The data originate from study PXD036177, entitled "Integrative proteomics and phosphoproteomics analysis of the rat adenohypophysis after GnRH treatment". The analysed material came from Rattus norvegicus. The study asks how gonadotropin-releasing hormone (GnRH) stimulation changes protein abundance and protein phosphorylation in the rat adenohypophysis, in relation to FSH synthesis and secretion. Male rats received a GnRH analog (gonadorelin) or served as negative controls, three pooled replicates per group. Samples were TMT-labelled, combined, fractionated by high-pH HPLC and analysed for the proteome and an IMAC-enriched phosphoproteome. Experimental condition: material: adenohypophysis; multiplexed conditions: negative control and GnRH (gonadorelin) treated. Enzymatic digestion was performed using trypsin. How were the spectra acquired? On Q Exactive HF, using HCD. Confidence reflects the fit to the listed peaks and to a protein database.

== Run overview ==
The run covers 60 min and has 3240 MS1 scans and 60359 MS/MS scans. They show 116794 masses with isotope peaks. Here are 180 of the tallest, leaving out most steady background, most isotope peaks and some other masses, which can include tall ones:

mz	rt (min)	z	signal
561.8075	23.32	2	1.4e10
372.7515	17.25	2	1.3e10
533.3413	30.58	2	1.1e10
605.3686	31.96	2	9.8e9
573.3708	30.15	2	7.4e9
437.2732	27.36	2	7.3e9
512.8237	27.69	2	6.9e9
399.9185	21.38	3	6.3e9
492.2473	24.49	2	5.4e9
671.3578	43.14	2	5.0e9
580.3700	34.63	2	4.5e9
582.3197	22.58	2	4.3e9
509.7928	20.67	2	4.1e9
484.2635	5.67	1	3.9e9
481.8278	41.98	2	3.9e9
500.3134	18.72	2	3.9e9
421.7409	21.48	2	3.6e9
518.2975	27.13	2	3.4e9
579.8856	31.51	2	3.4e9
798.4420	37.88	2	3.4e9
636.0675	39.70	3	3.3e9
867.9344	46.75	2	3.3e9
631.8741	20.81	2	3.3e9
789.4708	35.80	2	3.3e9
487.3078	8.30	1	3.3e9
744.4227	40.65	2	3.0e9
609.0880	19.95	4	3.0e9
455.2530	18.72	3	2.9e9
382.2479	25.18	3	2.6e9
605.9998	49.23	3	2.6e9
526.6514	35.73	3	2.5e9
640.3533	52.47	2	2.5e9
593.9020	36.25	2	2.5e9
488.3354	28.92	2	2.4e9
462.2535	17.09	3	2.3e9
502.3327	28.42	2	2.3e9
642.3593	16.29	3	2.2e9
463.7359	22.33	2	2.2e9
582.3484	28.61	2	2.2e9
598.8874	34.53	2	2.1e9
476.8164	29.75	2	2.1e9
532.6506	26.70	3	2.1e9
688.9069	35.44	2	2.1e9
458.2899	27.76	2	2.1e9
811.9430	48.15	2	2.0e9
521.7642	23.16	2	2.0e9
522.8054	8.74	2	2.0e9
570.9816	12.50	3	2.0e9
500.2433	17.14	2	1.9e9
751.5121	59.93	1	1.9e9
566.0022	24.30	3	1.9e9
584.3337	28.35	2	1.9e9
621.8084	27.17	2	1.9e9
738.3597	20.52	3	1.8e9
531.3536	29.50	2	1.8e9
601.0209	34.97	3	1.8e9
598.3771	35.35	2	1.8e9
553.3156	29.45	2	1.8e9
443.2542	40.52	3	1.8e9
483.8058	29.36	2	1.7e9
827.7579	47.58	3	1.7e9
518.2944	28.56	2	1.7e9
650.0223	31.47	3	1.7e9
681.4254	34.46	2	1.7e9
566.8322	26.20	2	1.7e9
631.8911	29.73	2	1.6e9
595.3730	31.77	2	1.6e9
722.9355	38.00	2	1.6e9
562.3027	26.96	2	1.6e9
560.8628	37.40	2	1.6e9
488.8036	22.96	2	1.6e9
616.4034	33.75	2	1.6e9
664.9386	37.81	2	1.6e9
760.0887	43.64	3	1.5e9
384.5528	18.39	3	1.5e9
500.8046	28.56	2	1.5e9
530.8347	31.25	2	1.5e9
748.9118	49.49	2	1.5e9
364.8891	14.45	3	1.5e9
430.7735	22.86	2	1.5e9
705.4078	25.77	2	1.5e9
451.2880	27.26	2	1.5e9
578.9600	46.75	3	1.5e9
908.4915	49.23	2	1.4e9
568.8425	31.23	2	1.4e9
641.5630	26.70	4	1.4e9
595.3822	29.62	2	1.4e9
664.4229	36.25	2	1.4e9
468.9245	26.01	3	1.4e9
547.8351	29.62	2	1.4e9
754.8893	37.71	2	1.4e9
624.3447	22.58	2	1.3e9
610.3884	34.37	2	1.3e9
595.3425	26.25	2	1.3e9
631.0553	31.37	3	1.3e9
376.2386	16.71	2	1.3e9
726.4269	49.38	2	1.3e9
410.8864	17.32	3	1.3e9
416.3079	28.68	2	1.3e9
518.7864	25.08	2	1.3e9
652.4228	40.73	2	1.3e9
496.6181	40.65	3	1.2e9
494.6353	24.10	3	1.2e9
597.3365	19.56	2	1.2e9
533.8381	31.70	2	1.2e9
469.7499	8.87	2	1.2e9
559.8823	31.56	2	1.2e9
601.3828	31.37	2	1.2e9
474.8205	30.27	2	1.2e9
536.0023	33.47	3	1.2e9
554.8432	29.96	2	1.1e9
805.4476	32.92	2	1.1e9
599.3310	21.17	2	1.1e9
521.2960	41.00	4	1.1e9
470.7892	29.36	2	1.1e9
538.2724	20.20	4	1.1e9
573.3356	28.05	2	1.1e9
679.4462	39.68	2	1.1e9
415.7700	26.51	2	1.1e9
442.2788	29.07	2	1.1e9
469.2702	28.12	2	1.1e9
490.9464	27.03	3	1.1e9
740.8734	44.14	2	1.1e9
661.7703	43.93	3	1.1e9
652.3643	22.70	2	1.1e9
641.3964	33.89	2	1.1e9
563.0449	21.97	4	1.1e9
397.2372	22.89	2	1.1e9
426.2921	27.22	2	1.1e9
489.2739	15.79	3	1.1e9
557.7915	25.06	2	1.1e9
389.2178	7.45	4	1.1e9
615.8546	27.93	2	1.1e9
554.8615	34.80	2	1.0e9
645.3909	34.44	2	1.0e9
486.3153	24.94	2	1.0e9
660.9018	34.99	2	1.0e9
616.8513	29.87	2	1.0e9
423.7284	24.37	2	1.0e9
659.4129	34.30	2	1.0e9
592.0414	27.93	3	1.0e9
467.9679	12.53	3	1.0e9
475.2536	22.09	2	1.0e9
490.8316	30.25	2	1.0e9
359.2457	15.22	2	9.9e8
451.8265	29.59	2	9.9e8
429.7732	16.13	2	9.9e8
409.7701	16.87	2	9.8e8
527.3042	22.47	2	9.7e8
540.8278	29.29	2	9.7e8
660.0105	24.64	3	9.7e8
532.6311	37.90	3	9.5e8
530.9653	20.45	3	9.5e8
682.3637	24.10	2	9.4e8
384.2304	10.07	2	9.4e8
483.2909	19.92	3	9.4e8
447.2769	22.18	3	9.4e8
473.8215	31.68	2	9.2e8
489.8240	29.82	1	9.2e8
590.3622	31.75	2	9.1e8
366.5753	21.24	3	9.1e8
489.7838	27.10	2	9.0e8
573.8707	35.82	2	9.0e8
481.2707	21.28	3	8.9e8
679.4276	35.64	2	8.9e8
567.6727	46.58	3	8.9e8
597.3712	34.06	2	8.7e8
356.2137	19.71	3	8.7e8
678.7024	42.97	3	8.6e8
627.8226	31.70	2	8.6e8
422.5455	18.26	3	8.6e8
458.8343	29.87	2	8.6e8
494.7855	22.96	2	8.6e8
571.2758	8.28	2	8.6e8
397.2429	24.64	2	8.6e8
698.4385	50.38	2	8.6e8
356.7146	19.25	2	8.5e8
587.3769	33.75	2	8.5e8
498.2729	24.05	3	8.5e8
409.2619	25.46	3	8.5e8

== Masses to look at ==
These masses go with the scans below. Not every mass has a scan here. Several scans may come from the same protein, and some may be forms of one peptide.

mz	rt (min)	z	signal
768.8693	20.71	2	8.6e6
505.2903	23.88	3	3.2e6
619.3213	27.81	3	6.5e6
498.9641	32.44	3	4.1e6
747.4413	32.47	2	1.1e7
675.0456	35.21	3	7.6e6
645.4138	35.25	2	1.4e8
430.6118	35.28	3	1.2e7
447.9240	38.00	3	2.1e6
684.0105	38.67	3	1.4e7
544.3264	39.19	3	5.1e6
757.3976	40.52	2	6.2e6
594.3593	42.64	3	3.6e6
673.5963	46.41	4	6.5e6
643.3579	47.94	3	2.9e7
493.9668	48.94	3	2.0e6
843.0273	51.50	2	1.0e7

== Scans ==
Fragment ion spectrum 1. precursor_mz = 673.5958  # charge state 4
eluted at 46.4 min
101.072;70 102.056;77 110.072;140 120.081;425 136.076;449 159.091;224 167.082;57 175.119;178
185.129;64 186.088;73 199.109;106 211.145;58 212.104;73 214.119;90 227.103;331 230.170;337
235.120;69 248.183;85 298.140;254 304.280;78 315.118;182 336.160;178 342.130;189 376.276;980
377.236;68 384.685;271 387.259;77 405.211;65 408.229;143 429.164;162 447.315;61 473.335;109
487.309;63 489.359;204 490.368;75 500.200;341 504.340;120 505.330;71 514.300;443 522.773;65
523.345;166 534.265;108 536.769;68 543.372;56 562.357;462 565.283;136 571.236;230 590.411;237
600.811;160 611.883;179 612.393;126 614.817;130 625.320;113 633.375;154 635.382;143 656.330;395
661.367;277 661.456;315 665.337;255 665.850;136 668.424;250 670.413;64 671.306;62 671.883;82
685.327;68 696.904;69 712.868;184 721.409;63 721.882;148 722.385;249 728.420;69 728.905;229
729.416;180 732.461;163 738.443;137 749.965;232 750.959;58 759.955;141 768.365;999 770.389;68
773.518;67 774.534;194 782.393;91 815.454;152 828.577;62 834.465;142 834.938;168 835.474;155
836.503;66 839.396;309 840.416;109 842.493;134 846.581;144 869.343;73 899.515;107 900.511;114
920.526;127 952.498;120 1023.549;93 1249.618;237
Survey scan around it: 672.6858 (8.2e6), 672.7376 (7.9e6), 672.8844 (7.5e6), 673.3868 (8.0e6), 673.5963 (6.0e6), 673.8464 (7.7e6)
Interpreted peaks:
* 768.365 = y6
* 514.300 = b2
* 120.081 = F immonium
* 656.330 = b10-H2O 2+
* 230.170 = whole tag
* 839.396 = y7
* 661.367 = b3
* 384.685 = y6 2+
* 665.337 = b10 2+
* 298.140 = internal PEA
* 722.385 = b11 2+ 13C
* 1249.618 = y11
* 712.868 = b11-H2O 2+
* 175.119 = y1
* 336.160 = y5 2+
* 834.938 = b13 2+
* 633.375 = a3
* 815.454 = b5
* 721.882 = b11 2+
* 408.229 = b5 2+
* 110.072 = H immonium
* 565.283 = b8 2+
* 614.817 = b9 2+
* 952.498 = y8
* 625.320 = y11 2+
* 102.056 = E immonium
* 536.769 = b7 2+
* 770.389 = b12 2+
* 377.236 = b1
* 405.211 = y3
* 671.306 = y5
ID: [TMT6plex]-FHFPGPC[Carbamidomethyl]GVTLPEALAPHETER, 0.99
Source protein: NAD-dependent protein deacylase sirtuin-5, mitochondrial (Sirt5, Q68FX9)

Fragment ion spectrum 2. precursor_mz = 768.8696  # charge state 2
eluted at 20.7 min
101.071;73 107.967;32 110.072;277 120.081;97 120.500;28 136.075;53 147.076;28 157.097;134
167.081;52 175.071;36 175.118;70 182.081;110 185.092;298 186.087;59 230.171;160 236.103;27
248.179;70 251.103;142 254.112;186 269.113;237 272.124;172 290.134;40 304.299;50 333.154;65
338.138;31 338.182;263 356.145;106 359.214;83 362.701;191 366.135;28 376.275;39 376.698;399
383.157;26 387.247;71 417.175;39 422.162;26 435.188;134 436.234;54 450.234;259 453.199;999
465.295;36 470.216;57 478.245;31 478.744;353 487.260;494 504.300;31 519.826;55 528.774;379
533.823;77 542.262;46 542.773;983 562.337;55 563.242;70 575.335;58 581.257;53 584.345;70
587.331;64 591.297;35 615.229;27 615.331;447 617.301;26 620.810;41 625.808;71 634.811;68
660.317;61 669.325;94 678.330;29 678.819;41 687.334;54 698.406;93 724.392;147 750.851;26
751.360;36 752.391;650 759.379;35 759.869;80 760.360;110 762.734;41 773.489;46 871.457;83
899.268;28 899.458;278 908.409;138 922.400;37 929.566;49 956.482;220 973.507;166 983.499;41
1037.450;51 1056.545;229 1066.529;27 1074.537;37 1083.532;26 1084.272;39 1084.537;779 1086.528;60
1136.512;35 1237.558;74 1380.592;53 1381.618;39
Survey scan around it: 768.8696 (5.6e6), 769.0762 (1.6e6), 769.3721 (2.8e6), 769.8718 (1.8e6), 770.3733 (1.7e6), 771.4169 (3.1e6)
Interpreted peaks:
* 453.199 = y4
* 542.773 = b7 2+
* 1084.537 = b7
* 752.391 = b4
* 615.331 = b3
* 478.744 = b6 2+
* 185.092 = internal PS
* 899.458 = b5
* 110.072 = H immonium
* 450.234 = b5 2+
* 269.113 = y2
* 1056.545 = a7
* 956.482 = b6
* 254.112 = internal PSS-H2O
* 272.124 = internal PSS
* 230.171 = whole tag
* 724.392 = a4
* 251.103 = y2-H2O
* 435.188 = y4-H2O
* 157.097 = internal PS-CO
* 182.081 = y1
* 760.360 = parent-NH3 2+
* 356.145 = y3
* 120.081 = F immonium
* 669.325 = b10-H2O 2+
* 359.214 = b1
* 871.457 = a5
* 759.869 = parent-H2O 2+
* 101.071 = Q immonium
* 625.808 = b9-H2O 2+
* 563.242 = y5-H2O
* 634.811 = b9 2+
* 333.154 = internal FGQ
* 587.331 = a3
* 186.087 = internal GQ
* 470.216 = internal QHFG
* 581.257 = y5
* 136.075 = Y immonium
* 167.081 = internal PS-H2O
* 922.400 = y8
* 175.071 = internal SS
* 591.297 = b8 2+
* 338.138 = y3-H2O
* 678.330 = b10 2+
* 147.076 = internal SS-CO
* 1066.529 = b7-H2O
ID: [TMT6plex]-EQQHFGQPSSY, 0.99
Source protein: Kynurenine--oxoglutarate transaminase 1 (Kyat1, Q08415)

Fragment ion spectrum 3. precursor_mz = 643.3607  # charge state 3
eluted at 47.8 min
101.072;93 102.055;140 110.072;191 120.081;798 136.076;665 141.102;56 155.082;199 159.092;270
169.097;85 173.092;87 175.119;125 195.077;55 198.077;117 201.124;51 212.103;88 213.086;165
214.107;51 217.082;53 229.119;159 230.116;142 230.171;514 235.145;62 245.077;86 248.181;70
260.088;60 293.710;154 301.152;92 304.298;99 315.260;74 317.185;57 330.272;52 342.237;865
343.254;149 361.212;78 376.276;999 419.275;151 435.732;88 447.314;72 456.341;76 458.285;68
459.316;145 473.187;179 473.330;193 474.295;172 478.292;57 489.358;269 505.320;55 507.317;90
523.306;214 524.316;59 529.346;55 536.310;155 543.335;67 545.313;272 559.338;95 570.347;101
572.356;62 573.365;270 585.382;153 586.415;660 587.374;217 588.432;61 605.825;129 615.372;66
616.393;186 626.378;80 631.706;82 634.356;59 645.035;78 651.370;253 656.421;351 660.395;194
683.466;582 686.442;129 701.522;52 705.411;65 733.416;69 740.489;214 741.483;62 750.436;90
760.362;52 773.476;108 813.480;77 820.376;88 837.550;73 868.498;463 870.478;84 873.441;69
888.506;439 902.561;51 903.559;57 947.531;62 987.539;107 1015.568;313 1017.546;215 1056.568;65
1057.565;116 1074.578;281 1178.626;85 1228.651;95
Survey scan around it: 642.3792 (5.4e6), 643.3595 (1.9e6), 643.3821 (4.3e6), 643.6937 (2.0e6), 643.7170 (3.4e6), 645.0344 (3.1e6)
Interpreted peaks:
* 376.276 = y1
* 120.081 = F immonium
* 136.076 = Y immonium
* 230.171 = whole tag
* 868.498 = b6
* 656.421 = b4
* 1015.568 = b7
* 651.370 = y3
* 587.374 = y3-CH4SO
* 585.382 = b3
* 343.254 = b1
* 459.316 = y2-CH4SO
* 102.055 = E immonium
* 686.442 = y4-CH4SO
* 101.072 = Q immonium
* 750.436 = y4
* 1178.626 = b8
* 456.341 = b2
* 315.260 = a1
* 733.416 = y4-NH3
ID: [TMT6plex]-ILEAPDFYVQM[Oxidation]K[TMT6plex], 0.99
Source protein: Ankyrin repeat domain 13a (Ankrd13a, A0A8I5ZL63)

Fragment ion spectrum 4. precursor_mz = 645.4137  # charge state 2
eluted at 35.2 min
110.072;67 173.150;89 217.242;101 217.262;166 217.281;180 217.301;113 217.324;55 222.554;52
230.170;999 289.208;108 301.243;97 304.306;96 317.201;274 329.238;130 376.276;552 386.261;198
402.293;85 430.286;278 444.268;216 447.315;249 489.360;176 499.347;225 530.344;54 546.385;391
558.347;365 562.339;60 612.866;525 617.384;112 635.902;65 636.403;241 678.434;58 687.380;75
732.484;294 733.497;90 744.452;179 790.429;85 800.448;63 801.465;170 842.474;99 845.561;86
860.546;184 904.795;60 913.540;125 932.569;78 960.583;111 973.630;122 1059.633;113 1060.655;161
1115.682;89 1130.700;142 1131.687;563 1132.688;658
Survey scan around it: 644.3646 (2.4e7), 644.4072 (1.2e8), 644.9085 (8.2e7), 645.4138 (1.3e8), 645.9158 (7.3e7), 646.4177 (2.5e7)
Interpreted peaks:
* 230.170 = whole tag
* 376.276 = y1
* 546.385 = y3
* 558.347 = b3
* 732.484 = y5
* 430.286 = b2
* 317.201 = b1
* 636.403 = parent-H2O 2+
* 860.546 = y6
* 744.452 = b5
* 489.360 = y2
* 801.465 = b6
* 973.630 = y7
* 289.208 = a1
* 402.293 = a2
* 530.344 = a3
ID: [TMT6plex]-SLQSVGLK[TMT6plex], 0.99
Source protein: Kynurenine--oxoglutarate transaminase 1 (Kyat1, Q08415)

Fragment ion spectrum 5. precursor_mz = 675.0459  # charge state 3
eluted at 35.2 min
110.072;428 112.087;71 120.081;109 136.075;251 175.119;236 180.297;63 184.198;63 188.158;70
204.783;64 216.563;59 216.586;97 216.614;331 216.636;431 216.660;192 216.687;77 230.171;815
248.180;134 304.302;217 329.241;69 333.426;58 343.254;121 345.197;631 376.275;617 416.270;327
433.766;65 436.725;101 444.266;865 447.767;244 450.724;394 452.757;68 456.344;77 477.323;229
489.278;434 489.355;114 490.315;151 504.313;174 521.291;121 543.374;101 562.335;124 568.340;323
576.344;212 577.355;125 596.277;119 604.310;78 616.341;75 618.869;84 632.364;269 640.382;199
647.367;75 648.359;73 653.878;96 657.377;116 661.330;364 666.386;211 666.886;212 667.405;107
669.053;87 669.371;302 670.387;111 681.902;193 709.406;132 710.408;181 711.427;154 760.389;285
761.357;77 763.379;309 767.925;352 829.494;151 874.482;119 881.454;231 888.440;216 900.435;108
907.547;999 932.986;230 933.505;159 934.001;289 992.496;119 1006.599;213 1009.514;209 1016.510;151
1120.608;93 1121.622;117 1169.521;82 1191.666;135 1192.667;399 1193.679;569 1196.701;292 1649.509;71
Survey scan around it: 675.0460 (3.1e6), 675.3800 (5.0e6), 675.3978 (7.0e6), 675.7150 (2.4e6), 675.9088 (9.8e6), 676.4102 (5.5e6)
Interpreted peaks:
* 230.171 = whole tag
* 489.278 = y4
* 661.330 = y6
* 767.925 = b9 2+
* 568.340 = b5 2+
* 669.371 = parent-NH3 3+
* 760.389 = y7
* 632.364 = b6 2+
* 447.767 = b3 2+
* 175.119 = y1
* 888.440 = y8
* 681.902 = b7 2+
* 710.408 = b8 2+
* 504.313 = b4 2+
* 1016.510 = y9
* 120.081 = F immonium
* 669.053 = parent-H2O 3+
* 604.310 = y5
* 112.087 = R-NH3 immonium
ID: [TMT6plex]-K[TMT6plex]FC[Carbamidomethyl]IQQVGDVTNR, 0.99
Source protein: Receptor-type tyrosine-protein phosphatase alpha (Ptpra, A0A8J8YBN3)

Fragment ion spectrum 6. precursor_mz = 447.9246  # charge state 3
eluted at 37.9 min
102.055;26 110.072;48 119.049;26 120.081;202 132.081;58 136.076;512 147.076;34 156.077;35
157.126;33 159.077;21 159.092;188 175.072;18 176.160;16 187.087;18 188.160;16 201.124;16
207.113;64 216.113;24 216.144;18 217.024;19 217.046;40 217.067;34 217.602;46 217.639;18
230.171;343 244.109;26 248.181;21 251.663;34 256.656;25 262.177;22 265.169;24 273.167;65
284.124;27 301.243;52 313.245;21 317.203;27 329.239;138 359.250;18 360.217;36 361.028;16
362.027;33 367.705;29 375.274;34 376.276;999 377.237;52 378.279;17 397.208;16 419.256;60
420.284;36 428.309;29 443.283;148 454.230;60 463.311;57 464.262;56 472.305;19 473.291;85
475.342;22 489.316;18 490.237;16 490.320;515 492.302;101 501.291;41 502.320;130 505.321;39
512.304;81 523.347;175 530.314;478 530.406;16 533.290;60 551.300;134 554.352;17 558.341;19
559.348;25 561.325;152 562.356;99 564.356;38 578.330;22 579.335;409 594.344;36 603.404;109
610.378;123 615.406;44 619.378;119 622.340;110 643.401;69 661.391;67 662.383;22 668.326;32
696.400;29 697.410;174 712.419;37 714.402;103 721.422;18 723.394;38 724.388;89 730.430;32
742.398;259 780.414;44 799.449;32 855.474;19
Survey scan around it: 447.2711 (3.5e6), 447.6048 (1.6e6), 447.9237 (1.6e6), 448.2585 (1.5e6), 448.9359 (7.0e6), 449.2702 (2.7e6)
Interpreted peaks:
* 376.276 = y1
* 230.171 = whole tag
* 120.081 = F immonium
* 159.092 = W immonium
* 551.300 = b3
* 619.378 = y3
* 622.340 = b4
* 562.356 = y2
* 273.167 = y2-NH3 2+
* 533.290 = b3-H2O
* 780.414 = b6
* 723.394 = b5
* 594.344 = a4
* 317.203 = b1
* 359.250 = y1-NH3
ID: [TMT6plex]-SFSATGWK[TMT6plex], 0.99
Source protein: Kynurenine--oxoglutarate transaminase 1 (Kyat1, Q08415)

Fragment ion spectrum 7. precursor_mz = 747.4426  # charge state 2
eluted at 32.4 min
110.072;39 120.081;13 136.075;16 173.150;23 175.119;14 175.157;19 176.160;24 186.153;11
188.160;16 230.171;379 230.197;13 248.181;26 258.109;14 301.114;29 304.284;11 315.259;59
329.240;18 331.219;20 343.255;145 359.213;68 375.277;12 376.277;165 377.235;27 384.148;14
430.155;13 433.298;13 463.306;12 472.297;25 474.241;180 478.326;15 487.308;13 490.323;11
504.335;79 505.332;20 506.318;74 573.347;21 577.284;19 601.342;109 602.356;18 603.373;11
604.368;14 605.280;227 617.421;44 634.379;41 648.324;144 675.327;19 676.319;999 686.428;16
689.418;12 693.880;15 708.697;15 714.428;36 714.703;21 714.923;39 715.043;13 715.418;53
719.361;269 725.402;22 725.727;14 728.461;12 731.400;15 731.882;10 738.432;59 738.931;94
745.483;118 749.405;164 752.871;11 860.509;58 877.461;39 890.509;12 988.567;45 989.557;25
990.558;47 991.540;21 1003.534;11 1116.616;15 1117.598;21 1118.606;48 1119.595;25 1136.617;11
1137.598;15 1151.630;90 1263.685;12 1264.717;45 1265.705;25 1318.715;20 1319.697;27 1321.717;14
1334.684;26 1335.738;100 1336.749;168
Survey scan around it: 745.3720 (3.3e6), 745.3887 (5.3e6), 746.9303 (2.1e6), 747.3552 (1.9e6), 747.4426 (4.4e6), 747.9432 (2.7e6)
Interpreted peaks:
* 230.171 = whole tag
* 376.277 = y1
* 749.405 = b4
* 343.255 = b1
* 745.483 = y4
* 738.931 = parent-NH3 2+
* 1151.630 = y7
* 504.335 = y2
* 506.318 = b2
* 315.259 = a1
* 738.432 = parent-H2O 2+
* 860.509 = y5
* 1118.606 = b7
* 990.558 = b6
* 988.567 = y6
* 617.421 = y3
* 634.379 = b3
* 877.461 = b5
* 136.075 = Y immonium
* 478.326 = a2
* 731.400 = b4-H2O
* 487.308 = y2-NH3
ID: [TMT6plex]-LYQDQLQK[TMT6plex], 0.99
Source protein: Torsin (Tor1b, A6JU10)

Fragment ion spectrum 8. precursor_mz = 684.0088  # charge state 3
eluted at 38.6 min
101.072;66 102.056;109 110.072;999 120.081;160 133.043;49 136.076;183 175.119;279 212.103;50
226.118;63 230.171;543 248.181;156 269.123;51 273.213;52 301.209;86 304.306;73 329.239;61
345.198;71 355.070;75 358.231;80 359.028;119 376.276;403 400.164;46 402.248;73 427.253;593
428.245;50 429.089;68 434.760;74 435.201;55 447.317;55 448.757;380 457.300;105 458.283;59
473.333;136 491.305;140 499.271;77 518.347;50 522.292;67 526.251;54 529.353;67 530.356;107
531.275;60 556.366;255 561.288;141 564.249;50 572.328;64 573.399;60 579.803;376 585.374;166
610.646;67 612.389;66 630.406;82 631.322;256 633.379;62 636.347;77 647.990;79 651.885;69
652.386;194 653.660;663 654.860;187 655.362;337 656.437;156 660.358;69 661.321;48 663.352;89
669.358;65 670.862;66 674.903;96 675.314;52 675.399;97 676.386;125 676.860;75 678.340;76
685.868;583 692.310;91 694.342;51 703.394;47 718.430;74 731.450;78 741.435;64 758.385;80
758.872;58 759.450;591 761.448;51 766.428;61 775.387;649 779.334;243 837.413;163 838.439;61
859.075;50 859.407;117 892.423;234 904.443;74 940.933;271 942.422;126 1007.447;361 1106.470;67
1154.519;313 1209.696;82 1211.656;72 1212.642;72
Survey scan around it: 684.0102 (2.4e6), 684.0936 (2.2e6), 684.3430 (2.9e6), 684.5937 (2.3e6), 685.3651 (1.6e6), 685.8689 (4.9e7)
Interpreted peaks:
* 110.072 = H immonium
* 759.450 = b5
* 230.171 = whole tag
* 448.757 = b6 2+
* 579.803 = b8 2+
* 1007.447 = y8
* 1154.519 = y9
* 175.119 = y1
* 779.334 = y6
* 892.423 = y7
* 120.081 = F immonium
* 102.056 = E immonium
* 692.310 = y5
* 630.406 = b4
* 731.450 = a5
* 636.347 = b9 2+
* 678.340 = parent-NH3 3+
* 522.292 = b7 2+
* 529.353 = b3
* 101.072 = Q immonium
* 612.389 = b4-H2O
* 670.862 = b10-H2O 2+
* 741.435 = b5-H2O
* 329.239 = b1
* 435.201 = y3
* 564.249 = y4
* 400.164 = internal HFD
ID: [TMT6plex]-VVTTEHFDLSQEMER, 0.99
Source protein: Ankyrin repeat domain 13a (Ankrd13a, A0A8I5ZL63)

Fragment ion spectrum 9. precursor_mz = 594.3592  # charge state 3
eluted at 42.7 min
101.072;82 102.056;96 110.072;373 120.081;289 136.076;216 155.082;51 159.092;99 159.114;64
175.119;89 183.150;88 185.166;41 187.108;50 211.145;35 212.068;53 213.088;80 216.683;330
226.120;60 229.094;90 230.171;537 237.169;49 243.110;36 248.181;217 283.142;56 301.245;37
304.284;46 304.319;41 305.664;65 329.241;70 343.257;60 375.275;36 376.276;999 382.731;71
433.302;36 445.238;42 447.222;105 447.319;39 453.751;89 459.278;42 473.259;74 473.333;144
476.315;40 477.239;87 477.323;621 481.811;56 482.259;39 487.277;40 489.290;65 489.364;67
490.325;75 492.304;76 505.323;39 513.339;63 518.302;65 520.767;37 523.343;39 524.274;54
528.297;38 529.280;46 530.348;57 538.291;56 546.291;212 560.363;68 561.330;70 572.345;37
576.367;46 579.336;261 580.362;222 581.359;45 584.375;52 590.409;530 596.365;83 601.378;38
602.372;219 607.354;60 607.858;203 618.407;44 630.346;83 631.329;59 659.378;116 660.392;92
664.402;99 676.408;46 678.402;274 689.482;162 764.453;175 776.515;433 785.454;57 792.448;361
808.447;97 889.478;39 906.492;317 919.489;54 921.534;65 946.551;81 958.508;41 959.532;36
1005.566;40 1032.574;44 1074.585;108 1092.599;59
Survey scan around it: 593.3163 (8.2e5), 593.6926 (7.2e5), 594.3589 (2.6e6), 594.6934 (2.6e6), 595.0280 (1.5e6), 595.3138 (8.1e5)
Interpreted peaks:
* 376.276 = y1
* 477.323 = y2
* 230.171 = whole tag
* 590.409 = y3
* 776.515 = y5
* 792.448 = b5
* 906.492 = b6
* 678.402 = b4
* 579.336 = b3
* 136.076 = Y immonium
* 764.453 = a5
* 689.482 = y4
* 1074.585 = b8-H2O
* 660.392 = b4-H2O
* 229.094 = internal NN
* 492.304 = b2
* 561.330 = b3-H2O
* 329.241 = b1
* 159.114 = internal SV-CO
* 1092.599 = b8
* 187.108 = internal SV
* 1005.566 = b7
* 889.478 = b6-NH3
* 301.245 = a1
ID: [TMT6plex]-VYSVNNVSVITK[TMT6plex], 0.99
Source protein: Ankyrin repeat domain 13a (Ankrd13a, A0A8I5ZL63)
Another precursor seems to contribute: [TMT6plex]-GC[Carbamidomethyl]VIFQGTDHIDQWNK[TMT6plex] (4+), giving b2 447.222, b3 546.291, b4 659.378, y5 919.489, y6 1032.574

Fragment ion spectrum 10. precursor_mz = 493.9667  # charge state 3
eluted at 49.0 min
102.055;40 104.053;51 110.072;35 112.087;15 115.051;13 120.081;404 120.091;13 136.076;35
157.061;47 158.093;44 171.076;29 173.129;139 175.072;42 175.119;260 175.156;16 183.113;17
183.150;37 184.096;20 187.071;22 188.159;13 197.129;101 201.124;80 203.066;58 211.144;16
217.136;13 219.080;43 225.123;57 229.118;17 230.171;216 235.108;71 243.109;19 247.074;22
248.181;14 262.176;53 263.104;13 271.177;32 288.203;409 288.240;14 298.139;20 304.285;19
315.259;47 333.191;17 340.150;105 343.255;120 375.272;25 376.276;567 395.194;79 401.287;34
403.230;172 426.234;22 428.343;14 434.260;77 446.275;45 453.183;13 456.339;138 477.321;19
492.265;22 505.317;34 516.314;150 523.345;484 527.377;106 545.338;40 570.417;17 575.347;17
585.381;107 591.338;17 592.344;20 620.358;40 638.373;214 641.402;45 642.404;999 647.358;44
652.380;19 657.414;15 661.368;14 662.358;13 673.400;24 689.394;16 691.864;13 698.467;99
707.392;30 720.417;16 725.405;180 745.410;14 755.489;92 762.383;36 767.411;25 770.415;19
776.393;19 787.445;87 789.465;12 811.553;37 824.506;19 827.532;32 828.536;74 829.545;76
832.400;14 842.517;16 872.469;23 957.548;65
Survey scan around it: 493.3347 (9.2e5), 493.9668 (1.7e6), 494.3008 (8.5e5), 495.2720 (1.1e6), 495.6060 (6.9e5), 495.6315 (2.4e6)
Interpreted peaks:
* 642.404 = b4
* 376.276 = y1
* 523.345 = y2
* 120.081 = F immonium
* 230.171 = whole tag
* 638.373 = y3
* 725.405 = y4
* 173.129 = internal IS-CO
* 456.339 = b2
* 343.255 = b1
* 527.377 = b3
* 755.489 = b5
* 201.124 = internal IS
* 235.108 = internal DF-CO
* 957.548 = b7
* 203.066 = internal SD
* 262.176 = y2 2+
* 315.259 = a1
* 175.072 = internal SD-CO
* 620.358 = y3-H2O
* 707.392 = y4-H2O
* 187.071 = internal AD
* 824.506 = b6-H2O
* 229.118 = internal DI
* 183.113 = internal IS-H2O
* 842.517 = b6
* 428.343 = a2
* 263.104 = internal DF
ID: [TMT6plex]-LIADISDFK[TMT6plex], 0.99
Source protein: Kynurenine--oxoglutarate transaminase 1 (Kyat1, Q08415)

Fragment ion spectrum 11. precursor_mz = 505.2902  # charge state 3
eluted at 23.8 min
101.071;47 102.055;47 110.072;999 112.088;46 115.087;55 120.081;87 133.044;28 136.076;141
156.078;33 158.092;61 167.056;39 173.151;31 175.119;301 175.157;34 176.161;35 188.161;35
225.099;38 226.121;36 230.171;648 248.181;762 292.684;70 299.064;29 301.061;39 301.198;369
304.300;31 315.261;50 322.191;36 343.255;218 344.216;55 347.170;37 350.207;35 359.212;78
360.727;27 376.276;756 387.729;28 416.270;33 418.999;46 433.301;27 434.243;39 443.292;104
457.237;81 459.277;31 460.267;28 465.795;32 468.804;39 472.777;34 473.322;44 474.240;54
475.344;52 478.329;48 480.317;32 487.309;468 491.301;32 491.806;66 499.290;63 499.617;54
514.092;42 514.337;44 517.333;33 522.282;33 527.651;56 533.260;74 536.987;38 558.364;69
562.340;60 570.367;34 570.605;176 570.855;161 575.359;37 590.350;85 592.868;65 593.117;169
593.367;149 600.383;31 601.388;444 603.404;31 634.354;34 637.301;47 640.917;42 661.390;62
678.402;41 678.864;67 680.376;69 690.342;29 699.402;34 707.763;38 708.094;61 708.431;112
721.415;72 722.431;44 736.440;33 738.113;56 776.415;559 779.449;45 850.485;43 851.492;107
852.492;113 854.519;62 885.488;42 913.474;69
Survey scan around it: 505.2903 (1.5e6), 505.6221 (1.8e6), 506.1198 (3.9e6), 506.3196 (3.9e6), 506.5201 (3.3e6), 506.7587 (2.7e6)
Interpreted peaks:
* 110.072 = H immonium
* 376.276 = y1
* 230.171 = whole tag
* 776.415 = b5
* 487.309 = y2-NH3
* 601.388 = y3
* 301.198 = y3 2+
* 120.081 = F immonium
* 590.350 = b3
* 457.237 = b6 2+
* 721.415 = y4-NH3
* 292.684 = y3-NH3 2+
* 913.474 = b6
* 499.290 = parent-H2O 3+
* 661.390 = b4
* 344.216 = b1
* 499.617 = parent-NH3 3+
* 101.071 = Q immonium
* 226.121 = internal PQ
ID: [TMT6plex]-NVFADHPQK[TMT6plex], 0.95
Source protein: AMSH-like protease (Stambpl1, M0RA63)

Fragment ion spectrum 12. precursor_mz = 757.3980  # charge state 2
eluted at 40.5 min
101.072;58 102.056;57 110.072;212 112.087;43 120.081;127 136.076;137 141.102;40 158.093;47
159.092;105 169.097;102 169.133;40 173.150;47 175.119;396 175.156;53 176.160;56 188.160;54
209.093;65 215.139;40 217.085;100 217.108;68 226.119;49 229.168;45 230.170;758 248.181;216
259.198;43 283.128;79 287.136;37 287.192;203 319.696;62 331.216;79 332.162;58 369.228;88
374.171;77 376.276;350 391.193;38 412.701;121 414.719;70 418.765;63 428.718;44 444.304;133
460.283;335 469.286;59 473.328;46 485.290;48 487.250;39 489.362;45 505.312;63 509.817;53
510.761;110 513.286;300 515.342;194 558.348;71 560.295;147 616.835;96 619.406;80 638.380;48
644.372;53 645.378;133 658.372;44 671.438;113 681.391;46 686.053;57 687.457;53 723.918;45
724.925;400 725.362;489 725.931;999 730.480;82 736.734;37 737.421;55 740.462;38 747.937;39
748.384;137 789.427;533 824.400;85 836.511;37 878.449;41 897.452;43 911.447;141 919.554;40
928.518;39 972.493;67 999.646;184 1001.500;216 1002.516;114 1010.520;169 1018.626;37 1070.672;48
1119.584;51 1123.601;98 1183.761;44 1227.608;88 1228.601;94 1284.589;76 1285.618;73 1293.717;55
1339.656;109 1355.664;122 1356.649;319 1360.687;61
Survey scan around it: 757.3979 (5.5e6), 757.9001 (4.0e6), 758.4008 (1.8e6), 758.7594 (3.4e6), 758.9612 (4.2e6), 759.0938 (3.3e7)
Interpreted peaks:
* 230.170 = whole tag
* 789.427 = y6
* 725.362 = b5
* 175.119 = y1
* 513.286 = b3
* 1001.500 = y8
* 287.192 = b1
* 1010.520 = b7
* 911.447 = b6
* 748.384 = parent-H2O 2+
* 1339.656 = b10
* 159.092 = W immonium
* 1123.601 = b8
* 1228.601 = y10 13C
* 1227.608 = y10
* 374.171 = y3-NH3
* 102.056 = E immonium
* 485.290 = a3
* 158.093 = y1-NH3
* 112.087 = R-NH3 immonium
* 259.198 = a1
* 487.250 = y4-NH3
* 391.193 = y3
* 287.136 = y2-NH3
ID: [TMT6plex]-GPEPDWVLSER, 0.99
Source protein: Reticulocalbin-1 (Rcn1, D3ZUB0)

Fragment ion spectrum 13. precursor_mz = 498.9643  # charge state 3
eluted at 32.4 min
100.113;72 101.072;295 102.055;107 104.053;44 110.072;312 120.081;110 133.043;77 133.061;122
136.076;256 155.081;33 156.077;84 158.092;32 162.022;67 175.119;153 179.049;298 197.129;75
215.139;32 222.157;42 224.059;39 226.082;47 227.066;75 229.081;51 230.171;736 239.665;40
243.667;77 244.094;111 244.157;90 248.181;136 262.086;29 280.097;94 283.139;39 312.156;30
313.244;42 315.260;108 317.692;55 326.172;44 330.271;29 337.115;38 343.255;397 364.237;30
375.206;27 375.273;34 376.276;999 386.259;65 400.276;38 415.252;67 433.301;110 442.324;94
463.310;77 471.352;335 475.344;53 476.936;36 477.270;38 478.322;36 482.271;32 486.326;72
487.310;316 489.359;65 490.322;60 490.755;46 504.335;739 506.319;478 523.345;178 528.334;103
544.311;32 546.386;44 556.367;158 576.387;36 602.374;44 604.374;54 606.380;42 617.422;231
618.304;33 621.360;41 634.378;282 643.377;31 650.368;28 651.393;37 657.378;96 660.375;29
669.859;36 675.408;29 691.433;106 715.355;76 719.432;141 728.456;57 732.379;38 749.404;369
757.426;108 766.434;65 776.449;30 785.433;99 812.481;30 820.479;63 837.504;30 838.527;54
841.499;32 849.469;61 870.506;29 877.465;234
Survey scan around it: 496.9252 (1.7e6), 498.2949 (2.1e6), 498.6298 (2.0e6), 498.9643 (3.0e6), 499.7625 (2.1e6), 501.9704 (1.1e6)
Interpreted peaks:
* 376.276 = y1
* 504.335 = y2
* 230.171 = whole tag
* 506.319 = b2
* 343.255 = b1
* 749.404 = b4
* 487.310 = y2-NH3
* 101.072 = Q immonium
* 634.378 = b3
* 136.076 = Y immonium
* 877.465 = b5
* 617.422 = y3
* 244.094 = internal QD
* 315.260 = a1
* 244.157 = y2-NH3 2+
* 486.326 = y2-H2O
* 849.469 = a5
* 728.456 = y4-NH3
* 606.380 = a3
* 732.379 = b4-NH3
* 478.322 = a2
ID: [TMT6plex]-LYQDQLQK[TMT6plex] with an M+1 precursor, 0.99
Source protein: Torsin (Tor1b, A6JU10)

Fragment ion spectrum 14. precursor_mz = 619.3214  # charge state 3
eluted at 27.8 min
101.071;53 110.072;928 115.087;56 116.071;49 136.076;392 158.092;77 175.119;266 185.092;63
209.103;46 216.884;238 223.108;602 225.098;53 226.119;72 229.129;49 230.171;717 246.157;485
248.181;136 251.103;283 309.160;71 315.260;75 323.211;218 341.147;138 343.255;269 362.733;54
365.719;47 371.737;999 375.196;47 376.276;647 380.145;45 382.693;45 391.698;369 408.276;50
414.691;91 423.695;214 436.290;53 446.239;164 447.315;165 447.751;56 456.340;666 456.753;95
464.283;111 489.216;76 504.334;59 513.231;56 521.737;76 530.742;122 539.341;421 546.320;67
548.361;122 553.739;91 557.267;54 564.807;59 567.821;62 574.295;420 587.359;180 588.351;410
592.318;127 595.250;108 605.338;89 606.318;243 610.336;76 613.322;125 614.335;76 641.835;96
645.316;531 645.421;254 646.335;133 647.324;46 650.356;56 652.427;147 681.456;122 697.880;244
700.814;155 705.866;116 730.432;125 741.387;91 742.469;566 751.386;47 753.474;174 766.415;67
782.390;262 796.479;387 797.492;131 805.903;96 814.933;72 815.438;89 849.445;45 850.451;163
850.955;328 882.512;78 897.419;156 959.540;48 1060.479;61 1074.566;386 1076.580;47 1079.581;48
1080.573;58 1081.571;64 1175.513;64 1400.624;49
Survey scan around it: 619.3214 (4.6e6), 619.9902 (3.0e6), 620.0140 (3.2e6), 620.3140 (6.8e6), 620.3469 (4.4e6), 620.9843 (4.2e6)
Interpreted peaks:
* 110.072 = H immonium
* 230.171 = whole tag
* 456.340 = b2
* 246.157 = y2
* 574.295 = y5
* 136.076 = Y immonium
* 796.479 = b5
* 1074.566 = b7
* 391.698 = y7 2+
* 343.255 = b1
* 175.119 = y1
* 782.390 = y7
* 606.318 = b8 2+
* 446.239 = y4
* 897.419 = y8
* 700.814 = y12 2+
* 341.147 = internal PQD
* 613.322 = parent-H2O 3+
* 681.456 = b4
* 530.742 = y9 2+
* 705.866 = b10 2+
* 805.903 = b12 2+
* 641.835 = b9 2+
* 741.387 = b11 2+
* 158.092 = y1-NH3
* 521.737 = y9-H2O 2+
* 315.260 = a1
* 1175.513 = y10
* 1060.479 = y9
* 557.267 = y5-NH3
* 101.071 = Q immonium
* 229.129 = y2-NH3
* 1400.624 = y12
* 959.540 = b6
* 375.196 = y3
* 382.693 = y7-H2O 2+
ID: [TMT6plex]-ILPQDYDHAQAEAR, 0.99
Source protein: Reticulocalbin-1 (Rcn1, D3ZUB0)

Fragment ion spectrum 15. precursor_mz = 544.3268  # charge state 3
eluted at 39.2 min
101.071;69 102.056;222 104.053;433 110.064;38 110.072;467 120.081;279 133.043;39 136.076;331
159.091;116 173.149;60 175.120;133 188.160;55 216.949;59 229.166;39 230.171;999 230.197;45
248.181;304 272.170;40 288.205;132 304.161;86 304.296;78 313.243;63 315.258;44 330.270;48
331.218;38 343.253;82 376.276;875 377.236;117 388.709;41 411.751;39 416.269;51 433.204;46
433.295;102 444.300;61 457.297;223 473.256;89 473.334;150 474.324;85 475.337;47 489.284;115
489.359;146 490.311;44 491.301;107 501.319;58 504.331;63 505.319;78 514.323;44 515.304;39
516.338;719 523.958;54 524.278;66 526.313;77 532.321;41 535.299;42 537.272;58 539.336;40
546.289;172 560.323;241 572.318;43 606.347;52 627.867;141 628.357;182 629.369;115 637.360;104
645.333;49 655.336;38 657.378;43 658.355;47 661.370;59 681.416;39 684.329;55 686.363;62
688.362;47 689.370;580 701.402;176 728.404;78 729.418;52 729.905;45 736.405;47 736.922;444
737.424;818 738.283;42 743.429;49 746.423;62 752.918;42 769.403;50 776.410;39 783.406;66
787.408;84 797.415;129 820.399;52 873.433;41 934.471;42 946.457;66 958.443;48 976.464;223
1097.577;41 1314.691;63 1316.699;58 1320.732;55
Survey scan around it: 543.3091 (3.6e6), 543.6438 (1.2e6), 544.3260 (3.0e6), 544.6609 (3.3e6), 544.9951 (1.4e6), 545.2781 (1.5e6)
Interpreted peaks:
* 230.171 = whole tag
* 376.276 = y1
* 120.081 = F immonium
* 628.357 = b6 2+
* 627.867 = y6 2+
* 377.236 = b1
* 491.301 = y2
* 474.324 = y4 2+
* 783.406 = b4
* 537.272 = b2
* 684.329 = b3
* 416.269 = y3-NH3 2+
* 539.336 = y5-NH3 2+
* 133.043 = C(cam) immonium
ID: [TMT6plex]-FC[Carbamidomethyl]FVK[TMT6plex]DK[TMT6plex], 0.99
Source protein: Kynurenine--oxoglutarate transaminase 1 (Kyat1, Q08415)

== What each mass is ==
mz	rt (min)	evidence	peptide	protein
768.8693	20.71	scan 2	[TMT6plex]-EQQHFGQPSSY	Kyat1
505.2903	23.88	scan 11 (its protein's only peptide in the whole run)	[TMT6plex]-NVFADHPQK[TMT6plex]	Stambpl1 (rests on one peptide)
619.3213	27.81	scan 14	[TMT6plex]-ILPQDYDHAQAEAR	Rcn1
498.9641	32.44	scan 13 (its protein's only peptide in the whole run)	[TMT6plex]-LYQDQLQK[TMT6plex] with an M+1 precursor	Tor1b (rests on one peptide)
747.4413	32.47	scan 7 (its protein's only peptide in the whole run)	[TMT6plex]-LYQDQLQK[TMT6plex]	Tor1b (rests on one peptide)
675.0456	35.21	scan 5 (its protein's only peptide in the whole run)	[TMT6plex]-K[TMT6plex]FC[Carbamidomethyl]IQQVGDVTNR	Ptpra (rests on one peptide)
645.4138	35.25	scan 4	[TMT6plex]-SLQSVGLK[TMT6plex]	Kyat1
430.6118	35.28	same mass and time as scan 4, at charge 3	[TMT6plex]-SLQSVGLK[TMT6plex]	Kyat1
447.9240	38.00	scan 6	[TMT6plex]-SFSATGWK[TMT6plex]	Kyat1
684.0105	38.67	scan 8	[TMT6plex]-VVTTEHFDLSQEMER	Ankrd13a
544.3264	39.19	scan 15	[TMT6plex]-FC[Carbamidomethyl]FVK[TMT6plex]DK[TMT6plex]	Kyat1
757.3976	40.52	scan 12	[TMT6plex]-GPEPDWVLSER	Rcn1
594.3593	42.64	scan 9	[TMT6plex]-VYSVNNVSVITK[TMT6plex]	Ankrd13a
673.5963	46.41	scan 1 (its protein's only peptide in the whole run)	[TMT6plex]-FHFPGPC[Carbamidomethyl]GVTLPEALAPHETER	Sirt5 (rests on one peptide)
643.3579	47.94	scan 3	[TMT6plex]-ILEAPDFYVQM[Oxidation]K[TMT6plex]	Ankrd13a
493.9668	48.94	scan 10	[TMT6plex]-LIADISDFK[TMT6plex]	Kyat1
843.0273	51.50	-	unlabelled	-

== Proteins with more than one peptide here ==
- Scans 2, 4, 6, 10 and 15: 5 peptides of Kynurenine--oxoglutarate transaminase 1 (Kyat1, Q08415). These scans cover residues 248-255, 295-305, 323-330, 340-348 and 399-405 of its 423 residues.
- Scans 3, 8 and 9: 3 peptides of Ankyrin repeat domain 13a (Ankrd13a, A0A8I5ZL63). These scans cover residues 335-346, 415-429 and 487-498 of its 809 residues.
- Scans 12 and 14: 2 peptides of Reticulocalbin-1 (Rcn1, D3ZUB0). These scans cover residues 233-243 and 267-280 of its 325 residues.